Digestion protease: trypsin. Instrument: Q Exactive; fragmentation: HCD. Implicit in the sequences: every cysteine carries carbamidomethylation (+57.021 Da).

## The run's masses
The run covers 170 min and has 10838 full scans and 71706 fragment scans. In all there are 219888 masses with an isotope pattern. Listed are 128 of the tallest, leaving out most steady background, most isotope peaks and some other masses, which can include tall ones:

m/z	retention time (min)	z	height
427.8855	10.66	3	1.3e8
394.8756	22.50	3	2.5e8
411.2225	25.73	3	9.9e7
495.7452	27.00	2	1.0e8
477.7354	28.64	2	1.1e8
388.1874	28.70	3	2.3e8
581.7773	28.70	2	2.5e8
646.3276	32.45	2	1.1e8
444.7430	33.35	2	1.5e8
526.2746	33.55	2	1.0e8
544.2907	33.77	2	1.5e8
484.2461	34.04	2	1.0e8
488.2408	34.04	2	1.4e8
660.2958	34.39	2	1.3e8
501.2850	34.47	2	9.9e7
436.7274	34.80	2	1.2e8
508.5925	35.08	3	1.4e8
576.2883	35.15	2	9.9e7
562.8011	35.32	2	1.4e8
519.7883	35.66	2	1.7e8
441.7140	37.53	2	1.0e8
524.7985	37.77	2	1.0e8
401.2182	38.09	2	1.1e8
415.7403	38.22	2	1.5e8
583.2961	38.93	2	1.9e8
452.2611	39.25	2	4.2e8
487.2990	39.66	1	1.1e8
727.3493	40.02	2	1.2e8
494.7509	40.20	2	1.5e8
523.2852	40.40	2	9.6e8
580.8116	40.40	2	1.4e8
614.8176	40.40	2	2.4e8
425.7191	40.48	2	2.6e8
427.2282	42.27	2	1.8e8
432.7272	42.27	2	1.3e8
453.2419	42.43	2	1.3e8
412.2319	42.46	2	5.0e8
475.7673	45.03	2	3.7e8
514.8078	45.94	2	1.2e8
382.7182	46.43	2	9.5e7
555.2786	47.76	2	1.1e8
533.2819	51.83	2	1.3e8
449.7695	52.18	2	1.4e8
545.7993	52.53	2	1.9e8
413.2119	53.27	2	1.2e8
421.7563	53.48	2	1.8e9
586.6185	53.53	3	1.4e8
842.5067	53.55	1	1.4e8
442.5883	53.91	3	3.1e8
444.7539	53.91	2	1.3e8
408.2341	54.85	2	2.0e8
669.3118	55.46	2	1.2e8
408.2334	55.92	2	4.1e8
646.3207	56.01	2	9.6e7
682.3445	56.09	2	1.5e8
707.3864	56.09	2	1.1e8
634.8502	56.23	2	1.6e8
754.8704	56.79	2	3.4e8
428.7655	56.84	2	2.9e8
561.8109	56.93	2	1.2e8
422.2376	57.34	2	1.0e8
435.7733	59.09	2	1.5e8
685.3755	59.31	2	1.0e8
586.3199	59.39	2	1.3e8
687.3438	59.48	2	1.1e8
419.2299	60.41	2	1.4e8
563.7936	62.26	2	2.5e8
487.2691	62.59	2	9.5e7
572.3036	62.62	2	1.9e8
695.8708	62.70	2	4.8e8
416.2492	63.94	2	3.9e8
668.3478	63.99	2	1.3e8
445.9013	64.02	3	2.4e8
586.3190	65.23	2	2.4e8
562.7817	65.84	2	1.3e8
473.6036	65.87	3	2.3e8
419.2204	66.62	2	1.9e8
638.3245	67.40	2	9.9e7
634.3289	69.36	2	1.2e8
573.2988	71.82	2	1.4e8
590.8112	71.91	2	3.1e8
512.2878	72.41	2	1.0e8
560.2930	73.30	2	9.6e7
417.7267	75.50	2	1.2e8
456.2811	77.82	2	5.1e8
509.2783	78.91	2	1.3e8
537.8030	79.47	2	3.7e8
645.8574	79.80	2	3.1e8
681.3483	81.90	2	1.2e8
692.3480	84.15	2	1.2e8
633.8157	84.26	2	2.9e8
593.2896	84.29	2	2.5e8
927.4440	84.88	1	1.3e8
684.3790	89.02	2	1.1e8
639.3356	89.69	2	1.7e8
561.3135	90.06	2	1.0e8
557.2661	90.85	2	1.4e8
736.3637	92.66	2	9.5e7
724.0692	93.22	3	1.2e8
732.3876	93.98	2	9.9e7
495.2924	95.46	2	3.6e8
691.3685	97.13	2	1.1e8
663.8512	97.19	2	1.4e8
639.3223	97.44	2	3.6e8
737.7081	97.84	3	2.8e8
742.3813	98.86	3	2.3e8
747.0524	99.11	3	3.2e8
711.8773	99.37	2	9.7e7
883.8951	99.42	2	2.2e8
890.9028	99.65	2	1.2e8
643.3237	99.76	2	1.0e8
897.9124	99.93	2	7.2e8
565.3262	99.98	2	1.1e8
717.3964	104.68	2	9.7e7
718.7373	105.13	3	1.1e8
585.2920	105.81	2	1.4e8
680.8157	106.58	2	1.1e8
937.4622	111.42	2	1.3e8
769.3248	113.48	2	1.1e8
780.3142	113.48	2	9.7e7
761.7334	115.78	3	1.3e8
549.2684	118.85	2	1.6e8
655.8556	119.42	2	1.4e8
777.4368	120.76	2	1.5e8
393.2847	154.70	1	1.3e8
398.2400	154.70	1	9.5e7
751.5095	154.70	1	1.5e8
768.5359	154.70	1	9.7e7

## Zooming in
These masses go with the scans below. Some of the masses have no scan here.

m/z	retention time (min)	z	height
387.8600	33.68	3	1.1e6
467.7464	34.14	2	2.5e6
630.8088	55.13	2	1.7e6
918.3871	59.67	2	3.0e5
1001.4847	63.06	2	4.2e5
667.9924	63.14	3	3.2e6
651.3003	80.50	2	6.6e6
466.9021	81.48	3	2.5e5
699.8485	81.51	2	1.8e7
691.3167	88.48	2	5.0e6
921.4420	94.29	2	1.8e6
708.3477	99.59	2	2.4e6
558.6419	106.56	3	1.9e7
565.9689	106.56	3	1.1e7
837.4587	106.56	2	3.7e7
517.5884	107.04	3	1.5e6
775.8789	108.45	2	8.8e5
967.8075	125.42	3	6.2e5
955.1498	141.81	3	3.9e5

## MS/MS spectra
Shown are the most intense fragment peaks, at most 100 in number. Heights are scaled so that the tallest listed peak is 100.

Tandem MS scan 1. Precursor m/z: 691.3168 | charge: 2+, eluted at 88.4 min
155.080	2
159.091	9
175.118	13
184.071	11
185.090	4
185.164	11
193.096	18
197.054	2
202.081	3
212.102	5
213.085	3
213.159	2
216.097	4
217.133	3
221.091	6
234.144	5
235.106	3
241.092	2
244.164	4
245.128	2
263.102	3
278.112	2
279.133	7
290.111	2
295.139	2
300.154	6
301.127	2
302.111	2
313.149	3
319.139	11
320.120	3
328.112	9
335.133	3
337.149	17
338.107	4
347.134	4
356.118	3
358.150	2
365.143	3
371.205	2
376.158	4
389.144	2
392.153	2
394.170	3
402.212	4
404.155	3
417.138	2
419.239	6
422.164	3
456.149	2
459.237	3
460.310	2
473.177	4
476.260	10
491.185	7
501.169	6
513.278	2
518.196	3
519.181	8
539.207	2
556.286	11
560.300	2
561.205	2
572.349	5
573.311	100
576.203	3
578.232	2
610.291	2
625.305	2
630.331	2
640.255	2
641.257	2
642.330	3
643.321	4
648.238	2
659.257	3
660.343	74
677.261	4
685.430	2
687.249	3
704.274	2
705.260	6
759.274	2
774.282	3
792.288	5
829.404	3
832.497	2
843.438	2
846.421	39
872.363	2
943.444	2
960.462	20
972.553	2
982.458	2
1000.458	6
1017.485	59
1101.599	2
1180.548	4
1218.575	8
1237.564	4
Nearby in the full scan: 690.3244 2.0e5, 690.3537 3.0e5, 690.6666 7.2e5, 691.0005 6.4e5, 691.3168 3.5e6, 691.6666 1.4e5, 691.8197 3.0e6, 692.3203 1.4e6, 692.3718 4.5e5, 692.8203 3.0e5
Annotation:
PG internal: 155.080
W immonium: 159.091
y1: 175.118
b3-H2O: 184.071
SP internal: 185.090
GY-CO internal: 193.096
b3: 202.081
PF-CO internal: 217.133
GY internal: 221.091
PF internal: 245.128
GYG internal: 278.112
NW internal: 301.127
YGN internal: 335.133
a4: 337.149
b4-H2O: 347.134
GNW internal: 358.150
b4: 365.143
GYGN internal: 392.153
a5: 394.170
y3-NH3: 402.212
b5-H2O: 404.155
y3: 419.239
b5: 422.164
y4-NH3: 459.237
y4: 476.260
b6-H2O: 518.196
b6-NH3: 519.181
y5-NH3: 556.286
y5: 573.311
y6-H2O: 642.330
y6-NH3: 643.321
y6: 660.343
b7-H2O: 704.274
b7-NH3: 705.260
b8-NH3: 792.288
y7: 846.421
y8-NH3: 943.444
y8: 960.462
y9-NH3: 1000.458
y9: 1017.485
y10: 1180.548
y11: 1237.564
Best candidate: GSGYGNWSPGPFR
Estimated confidence: 0.99

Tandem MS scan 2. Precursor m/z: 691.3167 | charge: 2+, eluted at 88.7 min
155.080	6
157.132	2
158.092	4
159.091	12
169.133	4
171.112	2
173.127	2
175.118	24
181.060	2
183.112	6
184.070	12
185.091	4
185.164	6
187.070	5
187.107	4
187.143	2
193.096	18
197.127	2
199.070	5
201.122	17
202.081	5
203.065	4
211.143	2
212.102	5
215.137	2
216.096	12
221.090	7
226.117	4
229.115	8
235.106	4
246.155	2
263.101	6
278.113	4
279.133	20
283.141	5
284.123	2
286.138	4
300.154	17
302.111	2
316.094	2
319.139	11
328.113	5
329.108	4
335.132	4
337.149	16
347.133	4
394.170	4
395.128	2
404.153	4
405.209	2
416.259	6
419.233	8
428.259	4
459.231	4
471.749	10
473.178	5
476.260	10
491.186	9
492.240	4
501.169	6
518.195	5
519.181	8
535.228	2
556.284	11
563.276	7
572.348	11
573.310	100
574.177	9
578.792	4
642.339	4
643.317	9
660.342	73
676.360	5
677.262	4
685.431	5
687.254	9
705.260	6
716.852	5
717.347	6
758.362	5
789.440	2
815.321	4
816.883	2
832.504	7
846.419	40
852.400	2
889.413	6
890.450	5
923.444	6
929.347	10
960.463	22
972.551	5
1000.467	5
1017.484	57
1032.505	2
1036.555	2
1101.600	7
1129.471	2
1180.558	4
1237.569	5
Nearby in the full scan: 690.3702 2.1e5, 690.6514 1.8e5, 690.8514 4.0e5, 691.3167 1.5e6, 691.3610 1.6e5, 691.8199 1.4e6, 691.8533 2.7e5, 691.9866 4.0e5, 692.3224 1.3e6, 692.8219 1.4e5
Same precursor as scan 1 and at about the same time. The peaks in common include that scan's y4, y5, y6, y7, y8, y9, y10 and y11.
Annotation:
PG internal: 155.080
y1-NH3: 158.092
W immonium: 159.091
y1: 175.118
b3-H2O: 184.070
SP internal: 185.091
GY-CO internal: 193.096
b3: 202.081
GY internal: 221.090
GYG internal: 278.113
YGN internal: 335.132
b4-H2O: 347.133
b5-H2O: 404.153
y3: 419.233
y4-NH3: 459.231
y4: 476.260
b6-H2O: 518.195
b6-NH3: 519.181
y5-NH3: 556.284
y5: 573.310
y6-H2O: 642.339
y6-NH3: 643.317
y6: 660.342
b7-NH3: 705.260
y7: 846.419
y8: 960.463
y9-NH3: 1000.467
y9: 1017.484
y10: 1180.558
y11: 1237.569
Best candidate: GSGYGNWSPGPFR
Estimated confidence: 0.99

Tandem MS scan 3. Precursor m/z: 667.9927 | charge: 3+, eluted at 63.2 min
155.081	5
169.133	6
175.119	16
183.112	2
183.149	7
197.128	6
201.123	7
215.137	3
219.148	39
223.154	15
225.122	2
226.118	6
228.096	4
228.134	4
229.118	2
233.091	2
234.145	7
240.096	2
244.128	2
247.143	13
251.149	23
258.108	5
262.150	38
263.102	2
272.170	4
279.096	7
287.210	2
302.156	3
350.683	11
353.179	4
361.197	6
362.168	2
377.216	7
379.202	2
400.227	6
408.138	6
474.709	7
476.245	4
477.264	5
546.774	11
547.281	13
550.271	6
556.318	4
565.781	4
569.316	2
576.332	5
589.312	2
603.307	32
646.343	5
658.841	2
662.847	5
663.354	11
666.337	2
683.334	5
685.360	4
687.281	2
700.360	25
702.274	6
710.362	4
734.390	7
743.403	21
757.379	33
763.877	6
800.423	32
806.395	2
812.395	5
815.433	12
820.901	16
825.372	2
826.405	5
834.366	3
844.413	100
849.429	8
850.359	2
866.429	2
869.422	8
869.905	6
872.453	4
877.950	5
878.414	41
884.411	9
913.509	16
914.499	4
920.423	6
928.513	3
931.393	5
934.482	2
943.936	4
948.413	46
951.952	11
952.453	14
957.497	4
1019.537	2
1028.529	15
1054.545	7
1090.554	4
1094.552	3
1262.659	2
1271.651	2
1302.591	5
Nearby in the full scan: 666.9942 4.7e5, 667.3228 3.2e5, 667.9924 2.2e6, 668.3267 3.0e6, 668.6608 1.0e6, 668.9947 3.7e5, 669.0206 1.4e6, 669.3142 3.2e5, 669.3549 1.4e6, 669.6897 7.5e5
Annotation:
GP internal: 155.081
y1: 175.119
LS-H2O internal: 183.112
LS internal: 201.123
a2: 219.148
b2: 247.143
FD internal: 263.102
y5 2+: 302.156
y6 2+: 350.683
b3: 362.168
y3: 377.216
b8 2+: 474.709
y5: 603.307
y12 2+: 662.847
y6-NH3: 683.334
y6: 700.360
y7: 757.379
y14 2+: 763.877
y15-NH3 2+: 812.395
y15 2+: 820.901
y8-H2O: 826.405
b7: 834.366
y8: 844.413
y16-NH3 2+: 869.905
y16 2+: 878.414
a8: 920.423
b8-NH3: 931.393
b8: 948.413
y17 2+: 951.952
y17 2+ isotope: 952.453
y9: 957.497
y10: 1054.545
b12: 1302.591
Best candidate: VFDNSDRNPLSGPPETTR
Estimated confidence: 0.99

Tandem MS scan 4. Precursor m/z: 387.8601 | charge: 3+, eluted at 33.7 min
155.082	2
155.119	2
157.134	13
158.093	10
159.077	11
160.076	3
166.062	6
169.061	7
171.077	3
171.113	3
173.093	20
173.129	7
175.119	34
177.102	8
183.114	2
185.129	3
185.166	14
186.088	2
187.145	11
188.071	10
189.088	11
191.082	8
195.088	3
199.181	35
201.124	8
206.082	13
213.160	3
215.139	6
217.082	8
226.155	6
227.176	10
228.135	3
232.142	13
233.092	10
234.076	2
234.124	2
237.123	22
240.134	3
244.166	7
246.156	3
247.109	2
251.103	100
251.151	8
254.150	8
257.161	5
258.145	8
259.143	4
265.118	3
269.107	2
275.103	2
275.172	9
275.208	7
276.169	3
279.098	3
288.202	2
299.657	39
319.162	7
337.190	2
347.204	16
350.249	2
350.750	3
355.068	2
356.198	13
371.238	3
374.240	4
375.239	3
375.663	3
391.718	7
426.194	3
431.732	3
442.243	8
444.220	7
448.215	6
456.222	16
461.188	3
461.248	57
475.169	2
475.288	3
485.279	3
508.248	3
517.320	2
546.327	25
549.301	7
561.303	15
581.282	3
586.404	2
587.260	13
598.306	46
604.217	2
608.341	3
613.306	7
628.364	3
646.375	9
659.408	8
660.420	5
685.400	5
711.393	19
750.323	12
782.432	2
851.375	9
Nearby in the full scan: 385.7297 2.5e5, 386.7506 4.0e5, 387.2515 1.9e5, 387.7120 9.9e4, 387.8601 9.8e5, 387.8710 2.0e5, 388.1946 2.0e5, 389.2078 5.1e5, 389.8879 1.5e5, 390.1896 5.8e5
Annotation:
y1-NH3: 158.093
y1: 175.119
a2: 251.103
y2-NH3: 259.143
y2: 276.169
b2: 279.098
y5 2+: 299.657
y3: 347.204
y6 2+: 356.198
y7 2+: 391.718
y8 2+: 442.243
y4-NH3: 444.220
y4: 461.248
y5-NH3: 581.282
y5: 598.306
y6: 711.393
y7: 782.432
Best candidate: DYTALHNATR
Estimated confidence: 0.99

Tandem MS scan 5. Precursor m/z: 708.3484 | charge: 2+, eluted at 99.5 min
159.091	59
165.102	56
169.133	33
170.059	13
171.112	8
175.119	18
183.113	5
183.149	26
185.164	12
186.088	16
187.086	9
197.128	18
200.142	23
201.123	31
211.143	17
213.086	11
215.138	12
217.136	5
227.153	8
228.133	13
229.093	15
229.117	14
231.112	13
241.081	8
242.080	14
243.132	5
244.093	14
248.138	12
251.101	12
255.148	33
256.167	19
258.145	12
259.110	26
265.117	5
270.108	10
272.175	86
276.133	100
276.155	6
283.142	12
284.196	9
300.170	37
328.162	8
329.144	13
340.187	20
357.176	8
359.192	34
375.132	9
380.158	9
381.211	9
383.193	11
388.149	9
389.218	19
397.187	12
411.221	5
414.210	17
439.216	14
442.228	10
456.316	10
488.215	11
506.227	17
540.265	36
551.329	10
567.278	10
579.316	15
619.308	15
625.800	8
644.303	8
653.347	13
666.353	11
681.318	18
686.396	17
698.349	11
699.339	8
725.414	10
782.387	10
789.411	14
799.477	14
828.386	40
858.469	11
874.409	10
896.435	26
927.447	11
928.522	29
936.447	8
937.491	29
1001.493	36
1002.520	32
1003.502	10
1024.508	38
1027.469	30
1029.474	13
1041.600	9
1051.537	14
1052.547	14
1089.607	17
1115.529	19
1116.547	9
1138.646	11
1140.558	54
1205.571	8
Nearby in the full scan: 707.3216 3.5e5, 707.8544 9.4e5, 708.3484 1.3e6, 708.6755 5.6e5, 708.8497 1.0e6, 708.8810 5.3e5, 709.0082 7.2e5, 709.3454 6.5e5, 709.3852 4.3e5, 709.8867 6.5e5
Annotation:
a2: 248.138
y2-H2O: 258.145
b2-NH3: 259.110
b2: 276.133
y2: 276.155
NEI internal: 357.176
MNE internal: 375.132
b3: 389.218
y3: 439.216
LMNE internal: 488.215
y4: 540.265
y10-H2O 2+: 625.800
y5: 653.347
parent-H2O 2+: 699.339
y6: 782.387
y7: 896.435
y8: 1027.469
Best candidate: FQLMNEITYEK
Estimated confidence: 0.99

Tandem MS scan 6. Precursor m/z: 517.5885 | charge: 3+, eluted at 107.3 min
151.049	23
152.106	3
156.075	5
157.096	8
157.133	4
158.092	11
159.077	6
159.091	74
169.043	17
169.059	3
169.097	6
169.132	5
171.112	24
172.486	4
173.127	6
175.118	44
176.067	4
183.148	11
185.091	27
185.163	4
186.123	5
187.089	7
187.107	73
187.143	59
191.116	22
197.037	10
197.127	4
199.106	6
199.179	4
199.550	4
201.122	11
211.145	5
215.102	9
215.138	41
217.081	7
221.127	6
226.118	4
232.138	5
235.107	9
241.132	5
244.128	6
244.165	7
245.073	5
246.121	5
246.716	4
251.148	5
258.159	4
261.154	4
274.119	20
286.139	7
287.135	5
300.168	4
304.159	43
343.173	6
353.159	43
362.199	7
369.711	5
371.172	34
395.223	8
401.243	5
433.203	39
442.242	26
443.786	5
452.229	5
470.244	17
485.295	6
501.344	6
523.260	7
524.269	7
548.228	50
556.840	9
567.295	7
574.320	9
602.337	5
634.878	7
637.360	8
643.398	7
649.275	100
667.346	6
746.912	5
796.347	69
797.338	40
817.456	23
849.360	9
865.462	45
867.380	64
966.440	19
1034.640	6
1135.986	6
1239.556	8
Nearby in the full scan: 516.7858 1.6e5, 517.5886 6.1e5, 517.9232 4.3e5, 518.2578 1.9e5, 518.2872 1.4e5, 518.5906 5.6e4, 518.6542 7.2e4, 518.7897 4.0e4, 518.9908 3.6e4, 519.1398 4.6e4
Annotation: -
Best candidate: unidentified

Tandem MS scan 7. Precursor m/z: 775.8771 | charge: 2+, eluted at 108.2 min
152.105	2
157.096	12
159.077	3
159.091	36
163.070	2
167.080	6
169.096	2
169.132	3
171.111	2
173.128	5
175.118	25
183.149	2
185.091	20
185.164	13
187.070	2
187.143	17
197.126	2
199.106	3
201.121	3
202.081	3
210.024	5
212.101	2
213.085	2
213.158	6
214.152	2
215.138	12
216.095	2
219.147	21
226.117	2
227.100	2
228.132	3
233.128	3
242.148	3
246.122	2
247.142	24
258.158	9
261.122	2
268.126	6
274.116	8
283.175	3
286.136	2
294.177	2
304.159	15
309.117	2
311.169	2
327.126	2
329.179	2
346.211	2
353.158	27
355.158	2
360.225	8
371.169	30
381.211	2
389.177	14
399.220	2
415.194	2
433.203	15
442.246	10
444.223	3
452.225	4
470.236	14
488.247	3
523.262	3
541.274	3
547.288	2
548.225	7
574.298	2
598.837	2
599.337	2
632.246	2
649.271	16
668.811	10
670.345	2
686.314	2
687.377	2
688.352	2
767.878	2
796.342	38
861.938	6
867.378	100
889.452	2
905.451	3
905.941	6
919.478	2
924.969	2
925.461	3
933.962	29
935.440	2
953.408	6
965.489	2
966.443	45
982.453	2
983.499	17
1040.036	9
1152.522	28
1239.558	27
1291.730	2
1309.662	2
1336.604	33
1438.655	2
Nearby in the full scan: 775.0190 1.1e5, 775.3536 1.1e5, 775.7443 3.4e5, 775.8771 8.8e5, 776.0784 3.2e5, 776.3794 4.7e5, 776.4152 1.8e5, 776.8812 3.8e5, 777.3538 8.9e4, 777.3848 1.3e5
Annotation: -
Best candidate: unknown

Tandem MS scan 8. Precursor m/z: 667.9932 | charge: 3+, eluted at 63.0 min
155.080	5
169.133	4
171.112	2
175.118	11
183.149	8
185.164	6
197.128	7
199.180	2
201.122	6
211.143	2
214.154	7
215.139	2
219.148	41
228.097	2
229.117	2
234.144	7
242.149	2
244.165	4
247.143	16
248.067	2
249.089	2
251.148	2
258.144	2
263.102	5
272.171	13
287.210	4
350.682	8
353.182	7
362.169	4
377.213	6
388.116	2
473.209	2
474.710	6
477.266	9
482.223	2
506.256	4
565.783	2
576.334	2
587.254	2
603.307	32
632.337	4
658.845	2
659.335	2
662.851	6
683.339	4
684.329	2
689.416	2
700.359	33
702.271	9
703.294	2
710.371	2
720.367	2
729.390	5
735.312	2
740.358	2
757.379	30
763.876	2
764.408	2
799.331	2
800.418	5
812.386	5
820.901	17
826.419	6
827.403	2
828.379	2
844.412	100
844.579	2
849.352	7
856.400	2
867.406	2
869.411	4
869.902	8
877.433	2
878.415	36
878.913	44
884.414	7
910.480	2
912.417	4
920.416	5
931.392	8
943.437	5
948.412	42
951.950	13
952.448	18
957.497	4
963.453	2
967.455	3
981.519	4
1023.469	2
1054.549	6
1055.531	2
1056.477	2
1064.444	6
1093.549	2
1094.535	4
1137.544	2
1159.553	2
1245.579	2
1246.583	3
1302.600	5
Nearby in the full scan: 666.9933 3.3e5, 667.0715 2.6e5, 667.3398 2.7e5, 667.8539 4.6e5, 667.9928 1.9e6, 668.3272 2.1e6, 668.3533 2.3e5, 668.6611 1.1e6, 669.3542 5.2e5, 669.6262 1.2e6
Same precursor as scan 3 and at about the same time. Shared peaks include that scan's y8, y9, y10, y12 2+, y14 2+, y15 2+, y16 2+ and y17 2+.
Annotation:
GP internal: 155.080
y1: 175.118
PL-CO internal: 183.149
LS internal: 201.122
PL internal: 211.143
a2: 219.148
b2: 247.143
LSG internal: 258.144
FD internal: 263.102
y6 2+: 350.682
b3: 362.169
y3: 377.213
NSDR internal: 473.209
b8 2+: 474.710
y4: 506.256
y5: 603.307
y12 2+: 662.851
y6-NH3: 683.339
y6: 700.359
y13 2+: 720.367
y7-NH3: 740.358
y7: 757.379
y14 2+: 763.876
y15-NH3 2+: 812.386
y15 2+: 820.901
y8: 844.412
y16-H2O 2+: 869.411
y16-NH3 2+: 869.902
y16 2+: 878.415
y16 2+ isotope: 878.913
a8: 920.416
b8-NH3: 931.392
y17-NH3 2+: 943.437
b8: 948.412
y17 2+: 951.950
y17 2+ isotope: 952.448
y9: 957.497
y10: 1054.549
b11: 1245.579
b12: 1302.600
Best candidate: VFDNSDRNPLSGPPETTR
Estimated confidence: 0.99

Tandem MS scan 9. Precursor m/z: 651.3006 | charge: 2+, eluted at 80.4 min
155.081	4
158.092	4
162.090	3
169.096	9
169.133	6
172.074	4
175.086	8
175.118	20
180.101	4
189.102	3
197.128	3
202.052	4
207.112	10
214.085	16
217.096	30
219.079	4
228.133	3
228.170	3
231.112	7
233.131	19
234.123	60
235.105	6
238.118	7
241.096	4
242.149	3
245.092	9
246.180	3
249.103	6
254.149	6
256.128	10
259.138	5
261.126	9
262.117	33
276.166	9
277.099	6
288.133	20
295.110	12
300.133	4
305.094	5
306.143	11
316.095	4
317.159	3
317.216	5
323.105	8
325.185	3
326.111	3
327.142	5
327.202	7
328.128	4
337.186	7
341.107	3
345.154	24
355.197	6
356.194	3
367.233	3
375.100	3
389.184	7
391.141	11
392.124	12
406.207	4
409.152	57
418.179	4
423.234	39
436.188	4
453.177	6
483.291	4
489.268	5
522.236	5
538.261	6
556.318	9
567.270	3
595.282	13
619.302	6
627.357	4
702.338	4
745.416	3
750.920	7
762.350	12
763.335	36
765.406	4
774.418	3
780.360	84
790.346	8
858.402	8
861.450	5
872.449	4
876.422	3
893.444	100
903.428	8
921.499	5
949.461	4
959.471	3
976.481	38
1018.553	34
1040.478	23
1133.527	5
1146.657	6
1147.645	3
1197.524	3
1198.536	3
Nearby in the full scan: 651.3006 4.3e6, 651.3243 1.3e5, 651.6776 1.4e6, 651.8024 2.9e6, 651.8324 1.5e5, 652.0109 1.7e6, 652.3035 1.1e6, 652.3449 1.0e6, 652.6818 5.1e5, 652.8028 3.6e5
Annotation:
y1-NH3: 158.092
y1: 175.118
M(+15.99)I-CO internal: 233.131
a2: 234.123
IQ internal: 242.149
b2-NH3: 245.092
y2-NH3: 259.138
M(+15.99)I internal: 261.126
b2: 262.117
y2: 276.166
FM(+15.99) internal: 295.110
b3-CH4SO: 345.154
IQGG internal: 356.194
M(+15.99)IQ internal: 389.184
b3-H2O: 391.141
b3-NH3: 392.124
y3-NH3: 406.207
b3: 409.152
y3: 423.234
b4: 522.236
y4: 538.261
y5: 595.282
parent-CH4SO 2+: 619.302
y7-H2O: 762.350
y7-NH3: 763.335
y7: 780.360
y8-NH3: 876.422
y8: 893.444
y9-CH4SO: 976.481
y9: 1040.478
Best candidate: NFM(+15.99)IQGGDFTR
Estimated confidence: 0.99

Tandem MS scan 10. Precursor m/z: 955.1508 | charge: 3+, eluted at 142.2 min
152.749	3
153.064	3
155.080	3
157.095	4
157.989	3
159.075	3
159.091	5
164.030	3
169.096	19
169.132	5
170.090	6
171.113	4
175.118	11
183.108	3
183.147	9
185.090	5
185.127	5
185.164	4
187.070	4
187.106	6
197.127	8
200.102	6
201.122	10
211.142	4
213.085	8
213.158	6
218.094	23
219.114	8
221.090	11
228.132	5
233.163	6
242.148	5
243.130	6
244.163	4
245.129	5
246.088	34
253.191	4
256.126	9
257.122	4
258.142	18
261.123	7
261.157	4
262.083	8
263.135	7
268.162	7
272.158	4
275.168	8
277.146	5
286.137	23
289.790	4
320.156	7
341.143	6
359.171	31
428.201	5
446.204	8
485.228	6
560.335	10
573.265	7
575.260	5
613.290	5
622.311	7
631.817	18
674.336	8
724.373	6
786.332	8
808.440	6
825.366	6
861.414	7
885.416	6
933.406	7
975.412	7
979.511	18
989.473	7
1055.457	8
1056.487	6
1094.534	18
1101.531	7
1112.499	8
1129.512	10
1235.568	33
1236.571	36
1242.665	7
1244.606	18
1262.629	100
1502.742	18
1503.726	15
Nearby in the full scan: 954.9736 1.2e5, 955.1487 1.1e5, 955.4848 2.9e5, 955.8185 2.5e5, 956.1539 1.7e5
Annotation:
SA internal: 159.075
PA internal: 169.096
VP-CO internal: 169.132
VA internal: 171.113
AL internal: 185.127
AD internal: 187.070
VP internal: 197.127
AQ internal: 200.102
IS internal: 201.122
a2: 218.094
IQ internal: 242.148
MI internal: 245.129
b2: 246.088
y2-NH3: 258.142
VPA internal: 268.162
y5-NH3 2+: 272.158
y2: 275.168
ADV internal: 286.137
PADG internal: 341.143
b3: 359.171
b4: 446.204
y5: 560.335
y12 2+: 631.817
y7: 808.440
b10: 975.412
y9: 979.511
y10: 1094.534
y12-H2O: 1244.606
y12: 1262.629
Best candidate: NMISGSAQADVALLMVPADGNFTTAIQK
Estimated confidence: 0.90

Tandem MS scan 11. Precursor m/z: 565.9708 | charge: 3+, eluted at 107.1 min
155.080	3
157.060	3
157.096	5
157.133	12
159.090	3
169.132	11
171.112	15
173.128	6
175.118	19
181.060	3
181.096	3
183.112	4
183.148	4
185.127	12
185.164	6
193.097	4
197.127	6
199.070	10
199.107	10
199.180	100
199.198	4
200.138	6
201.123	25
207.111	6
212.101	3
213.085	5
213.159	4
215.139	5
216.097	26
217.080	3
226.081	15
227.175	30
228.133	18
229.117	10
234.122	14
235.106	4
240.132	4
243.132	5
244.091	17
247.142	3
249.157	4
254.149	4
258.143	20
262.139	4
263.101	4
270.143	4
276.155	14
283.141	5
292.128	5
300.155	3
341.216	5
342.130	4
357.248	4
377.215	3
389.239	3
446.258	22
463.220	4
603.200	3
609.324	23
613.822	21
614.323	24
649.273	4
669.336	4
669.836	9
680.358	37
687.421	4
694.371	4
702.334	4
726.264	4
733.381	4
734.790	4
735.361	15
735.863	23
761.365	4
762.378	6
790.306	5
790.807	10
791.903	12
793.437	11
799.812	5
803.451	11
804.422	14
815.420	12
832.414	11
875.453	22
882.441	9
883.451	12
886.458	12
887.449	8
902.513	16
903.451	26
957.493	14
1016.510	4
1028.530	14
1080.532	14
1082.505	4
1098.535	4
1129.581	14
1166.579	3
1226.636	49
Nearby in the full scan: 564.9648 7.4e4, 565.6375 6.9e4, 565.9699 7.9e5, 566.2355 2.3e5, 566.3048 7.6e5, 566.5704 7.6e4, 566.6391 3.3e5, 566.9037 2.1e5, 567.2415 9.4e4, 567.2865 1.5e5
Annotation: -
Best candidate: none found

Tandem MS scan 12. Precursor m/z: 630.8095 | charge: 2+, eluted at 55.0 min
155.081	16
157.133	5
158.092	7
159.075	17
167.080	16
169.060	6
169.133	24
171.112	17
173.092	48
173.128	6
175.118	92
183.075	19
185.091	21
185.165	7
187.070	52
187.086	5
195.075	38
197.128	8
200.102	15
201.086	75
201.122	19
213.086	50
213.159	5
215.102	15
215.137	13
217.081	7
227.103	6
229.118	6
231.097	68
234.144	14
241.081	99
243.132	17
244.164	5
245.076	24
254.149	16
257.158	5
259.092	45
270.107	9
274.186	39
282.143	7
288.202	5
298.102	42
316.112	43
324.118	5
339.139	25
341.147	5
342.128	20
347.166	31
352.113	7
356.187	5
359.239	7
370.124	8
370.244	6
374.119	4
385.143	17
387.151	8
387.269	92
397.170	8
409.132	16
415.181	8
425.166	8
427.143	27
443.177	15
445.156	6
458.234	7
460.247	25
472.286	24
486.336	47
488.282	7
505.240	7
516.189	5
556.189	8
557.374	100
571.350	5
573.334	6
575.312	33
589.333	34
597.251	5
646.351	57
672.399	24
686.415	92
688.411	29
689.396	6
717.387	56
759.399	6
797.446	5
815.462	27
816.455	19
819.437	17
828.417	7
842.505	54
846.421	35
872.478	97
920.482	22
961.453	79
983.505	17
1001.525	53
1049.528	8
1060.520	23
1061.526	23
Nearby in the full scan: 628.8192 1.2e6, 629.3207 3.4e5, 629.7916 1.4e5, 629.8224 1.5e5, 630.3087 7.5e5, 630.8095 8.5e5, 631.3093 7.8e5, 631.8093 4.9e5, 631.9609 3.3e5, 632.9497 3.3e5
Annotation:
y1-NH3: 158.092
a2: 173.092
y1: 175.118
b2-H2O: 183.075
b2: 201.086
b3-H2O: 282.143
y2: 288.202
DEA-H2O internal: 298.102
DEA internal: 316.112
y3: 359.239
DEAA internal: 387.151
b4-H2O: 397.170
b4: 415.181
y4: 488.282
y5: 575.312
b6-H2O: 597.251
y6: 646.351
y7: 717.387
y8-H2O: 828.417
y8: 846.421
y9: 961.453
y10: 1060.520
y10 isotope: 1061.526
Best candidate: EAVDEAASEAIR
Estimated confidence: 0.99

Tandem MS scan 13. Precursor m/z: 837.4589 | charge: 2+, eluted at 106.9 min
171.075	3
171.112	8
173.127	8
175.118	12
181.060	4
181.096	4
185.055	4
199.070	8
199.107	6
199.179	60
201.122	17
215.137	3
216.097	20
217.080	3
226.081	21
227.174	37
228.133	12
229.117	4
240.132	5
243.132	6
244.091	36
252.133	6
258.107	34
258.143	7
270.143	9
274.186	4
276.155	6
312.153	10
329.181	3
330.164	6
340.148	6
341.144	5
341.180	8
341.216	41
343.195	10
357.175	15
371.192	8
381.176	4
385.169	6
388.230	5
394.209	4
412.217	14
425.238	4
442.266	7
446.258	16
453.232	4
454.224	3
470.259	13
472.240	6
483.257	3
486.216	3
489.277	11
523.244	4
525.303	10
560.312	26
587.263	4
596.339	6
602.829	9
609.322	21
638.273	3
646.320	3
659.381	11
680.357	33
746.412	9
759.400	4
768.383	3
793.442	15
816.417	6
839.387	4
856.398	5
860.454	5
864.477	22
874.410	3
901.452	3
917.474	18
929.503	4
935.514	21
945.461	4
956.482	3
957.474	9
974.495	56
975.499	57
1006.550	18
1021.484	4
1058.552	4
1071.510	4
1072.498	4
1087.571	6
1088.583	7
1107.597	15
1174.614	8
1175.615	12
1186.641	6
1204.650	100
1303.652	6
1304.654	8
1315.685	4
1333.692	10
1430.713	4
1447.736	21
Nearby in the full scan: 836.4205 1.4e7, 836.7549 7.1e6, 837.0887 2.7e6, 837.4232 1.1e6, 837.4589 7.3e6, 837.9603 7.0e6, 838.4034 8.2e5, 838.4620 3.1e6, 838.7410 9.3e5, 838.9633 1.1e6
Annotation:
GL internal: 171.112
PT-H2O internal: 181.096
PT internal: 199.107
a2: 199.179
LE-CO internal: 215.137
NE-CO internal: 216.097
NE-H2O internal: 226.081
b2: 227.174
IN internal: 228.133
LE internal: 243.132
NE internal: 244.091
PTA-H2O internal: 252.133
y2-H2O: 258.143
PTA internal: 270.143
y2: 276.155
NEP internal: 341.144
PTAA internal: 341.180
b3: 341.216
INE internal: 357.175
PTAAA internal: 412.217
a4: 442.266
y4: 446.258
b4-NH3: 453.232
INEP internal: 454.224
b4: 470.259
PTAAAI internal: 525.303
y12 2+: 602.829
y5: 609.322
y6: 680.357
y7: 793.442
y8: 864.477
y9: 935.514
y10: 1006.550
y11: 1107.597
y12-H2O: 1186.641
y12: 1204.650
y13-H2O: 1315.685
y13: 1333.692
y14-NH3: 1430.713
y14: 1447.736
Best candidate: IINEPTAAAIAYGLEK
Estimated confidence: 0.99

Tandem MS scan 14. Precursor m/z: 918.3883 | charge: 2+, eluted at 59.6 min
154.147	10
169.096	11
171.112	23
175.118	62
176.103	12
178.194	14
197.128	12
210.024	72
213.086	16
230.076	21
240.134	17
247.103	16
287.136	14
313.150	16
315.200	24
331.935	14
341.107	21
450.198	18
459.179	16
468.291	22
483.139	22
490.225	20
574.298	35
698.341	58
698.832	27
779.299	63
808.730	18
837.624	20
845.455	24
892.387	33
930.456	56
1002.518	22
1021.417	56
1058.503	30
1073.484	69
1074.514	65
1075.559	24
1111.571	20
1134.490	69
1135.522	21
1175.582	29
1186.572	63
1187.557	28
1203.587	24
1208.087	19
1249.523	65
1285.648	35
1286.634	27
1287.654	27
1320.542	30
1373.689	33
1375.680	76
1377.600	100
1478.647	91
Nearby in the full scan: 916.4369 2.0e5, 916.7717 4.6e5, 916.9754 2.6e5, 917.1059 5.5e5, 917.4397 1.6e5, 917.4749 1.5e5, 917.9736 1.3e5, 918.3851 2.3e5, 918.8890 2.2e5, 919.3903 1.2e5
Annotation:
y1: 175.118
b2: 230.076
y2-NH3: 287.136
b3-NH3: 341.107
b4: 459.179
y4: 490.225
y6: 779.299
y7: 892.387
y8: 1021.417
y9: 1134.490
y10: 1249.523
y12: 1377.600
y13: 1478.647
Best candidate: DNQTGADIEICEGEER
Estimated confidence: 0.99

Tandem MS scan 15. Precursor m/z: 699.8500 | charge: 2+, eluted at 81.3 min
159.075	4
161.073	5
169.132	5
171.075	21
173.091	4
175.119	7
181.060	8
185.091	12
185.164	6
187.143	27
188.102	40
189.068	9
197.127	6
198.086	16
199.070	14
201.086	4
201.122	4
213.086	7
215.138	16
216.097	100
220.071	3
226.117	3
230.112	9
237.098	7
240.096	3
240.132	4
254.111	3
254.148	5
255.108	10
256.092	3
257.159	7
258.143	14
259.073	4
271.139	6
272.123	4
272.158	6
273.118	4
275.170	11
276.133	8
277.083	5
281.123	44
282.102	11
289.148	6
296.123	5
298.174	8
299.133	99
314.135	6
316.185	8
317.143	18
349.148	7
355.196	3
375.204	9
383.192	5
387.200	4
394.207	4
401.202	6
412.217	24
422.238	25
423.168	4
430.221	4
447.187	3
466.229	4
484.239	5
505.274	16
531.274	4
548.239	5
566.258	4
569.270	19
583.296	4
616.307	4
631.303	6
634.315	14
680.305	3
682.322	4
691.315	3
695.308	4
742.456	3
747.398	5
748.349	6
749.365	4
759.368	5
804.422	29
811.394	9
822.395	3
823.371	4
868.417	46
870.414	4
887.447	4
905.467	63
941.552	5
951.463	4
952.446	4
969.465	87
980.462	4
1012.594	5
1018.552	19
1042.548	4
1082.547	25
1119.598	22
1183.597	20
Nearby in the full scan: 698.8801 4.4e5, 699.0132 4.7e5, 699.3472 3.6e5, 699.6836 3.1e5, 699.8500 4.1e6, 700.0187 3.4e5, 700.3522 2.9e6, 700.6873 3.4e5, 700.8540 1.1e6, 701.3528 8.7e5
Annotation:
TG internal: 159.075
TI-CO internal: 187.143
a2: 188.102
TI-H2O internal: 197.127
b2-H2O: 198.086
b2-NH3: 199.070
TI internal: 215.138
b2: 216.097
ITG-H2O internal: 254.148
y2-H2O: 257.159
y2-NH3: 258.143
EM(+15.99)-H2O internal: 259.073
ITG internal: 272.158
y2: 275.170
FQ internal: 276.133
EM(+15.99) internal: 277.083
a3: 289.148
TTI-H2O internal: 298.174
b3-H2O: 299.133
TTI internal: 316.185
b3: 317.143
TGLE internal: 401.202
b4-H2O: 412.217
y3: 422.238
M(+15.99)FQ internal: 423.168
GLEM(+15.99) internal: 447.187
y4-CH4SO: 505.274
b5: 531.274
y4: 569.270
y10-H2O 2+: 583.296
y11-NH3 2+: 634.315
y5-H2O: 680.305
y6-CH4SO: 747.398
y7-CH4SO: 804.422
y6: 811.394
y7: 868.417
y8-CH4SO: 905.467
y8-NH3: 952.446
y8: 969.465
y9-CH4SO: 1018.552
y9: 1082.547
y10-CH4SO: 1119.598
y10: 1183.597
Best candidate: NTTITGLEM(+15.99)FQK
Estimated confidence: 0.99

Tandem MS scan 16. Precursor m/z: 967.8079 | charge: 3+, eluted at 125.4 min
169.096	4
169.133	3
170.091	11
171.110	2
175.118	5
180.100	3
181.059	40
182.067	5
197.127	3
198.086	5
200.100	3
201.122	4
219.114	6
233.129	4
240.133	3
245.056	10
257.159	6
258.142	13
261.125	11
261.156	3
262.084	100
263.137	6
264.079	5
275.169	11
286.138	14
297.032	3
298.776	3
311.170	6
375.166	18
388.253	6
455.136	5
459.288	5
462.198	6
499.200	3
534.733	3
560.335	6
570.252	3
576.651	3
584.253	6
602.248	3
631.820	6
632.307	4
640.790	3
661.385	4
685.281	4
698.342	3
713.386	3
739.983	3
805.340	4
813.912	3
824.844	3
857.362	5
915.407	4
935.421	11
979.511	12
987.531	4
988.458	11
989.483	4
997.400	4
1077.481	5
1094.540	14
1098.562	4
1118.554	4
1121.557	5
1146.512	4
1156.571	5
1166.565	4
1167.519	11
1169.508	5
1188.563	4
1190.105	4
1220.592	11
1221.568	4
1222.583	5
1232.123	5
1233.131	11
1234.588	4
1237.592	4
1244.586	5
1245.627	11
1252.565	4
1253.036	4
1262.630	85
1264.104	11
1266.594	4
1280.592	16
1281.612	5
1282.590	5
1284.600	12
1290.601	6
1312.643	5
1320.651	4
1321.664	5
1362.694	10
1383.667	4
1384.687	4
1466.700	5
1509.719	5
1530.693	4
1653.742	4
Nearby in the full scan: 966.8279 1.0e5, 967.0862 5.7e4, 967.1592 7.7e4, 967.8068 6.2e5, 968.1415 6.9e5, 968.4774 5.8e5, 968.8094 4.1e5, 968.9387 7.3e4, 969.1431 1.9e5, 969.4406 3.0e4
Annotation:
PA internal: 169.096
VP-CO internal: 169.133
VA internal: 171.110
VP internal: 197.127
b2-CH4SO: 198.086
AQ internal: 200.100
IS internal: 201.122
M(+15.99)I-CO internal: 233.129
b2-NH3: 245.056
y2-H2O: 257.159
y2-NH3: 258.142
M(+15.99)I internal: 261.125
b2: 262.084
y2: 275.169
b3-CH4SO: 311.170
b3: 375.166
y3: 388.253
y4: 459.288
b4: 462.198
y5: 560.335
PADGNF internal: 602.248
y12 2+: 631.820
y6: 661.385
b8: 805.340
y9: 979.511
y10: 1094.540
y24 2+: 1220.592
y12: 1262.630
y25 2+: 1264.104
y26 2+: 1320.651
Best candidate: NM(+15.99)ISGSAQADVALLMVPADGNFTTAIQK, carrying a sodium ion in place of a proton (+21.982 Da) at an undetermined site
Estimated confidence: 0.40

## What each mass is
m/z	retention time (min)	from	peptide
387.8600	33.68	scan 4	DYTALHNATR
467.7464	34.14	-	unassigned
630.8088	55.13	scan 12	EAVDEAASEAIR
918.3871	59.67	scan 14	DNQTGADIEICEGEER
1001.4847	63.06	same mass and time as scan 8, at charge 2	VFDNSDRNPLSGPPETTR
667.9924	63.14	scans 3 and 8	VFDNSDRNPLSGPPETTR
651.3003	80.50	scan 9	NFM(+15.99)IQGGDFTR
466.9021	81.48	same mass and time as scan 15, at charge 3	NTTITGLEM(+15.99)FQK
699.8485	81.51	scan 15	NTTITGLEM(+15.99)FQK
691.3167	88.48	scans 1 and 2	GSGYGNWSPGPFR
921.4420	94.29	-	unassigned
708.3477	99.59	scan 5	FQLMNEITYEK
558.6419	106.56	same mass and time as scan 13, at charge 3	IINEPTAAAIAYGLEK
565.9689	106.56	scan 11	unassigned
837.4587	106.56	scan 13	IINEPTAAAIAYGLEK
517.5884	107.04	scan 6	unassigned
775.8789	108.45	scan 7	unassigned
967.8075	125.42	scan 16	NM(+15.99)ISGSAQADVALLMVPADGNFTTAIQK plus a sodium ion in place of a proton (+21.982 Da), site not determined (only a guess)
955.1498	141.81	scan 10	NMISGSAQADVALLMVPADGNFTTAIQK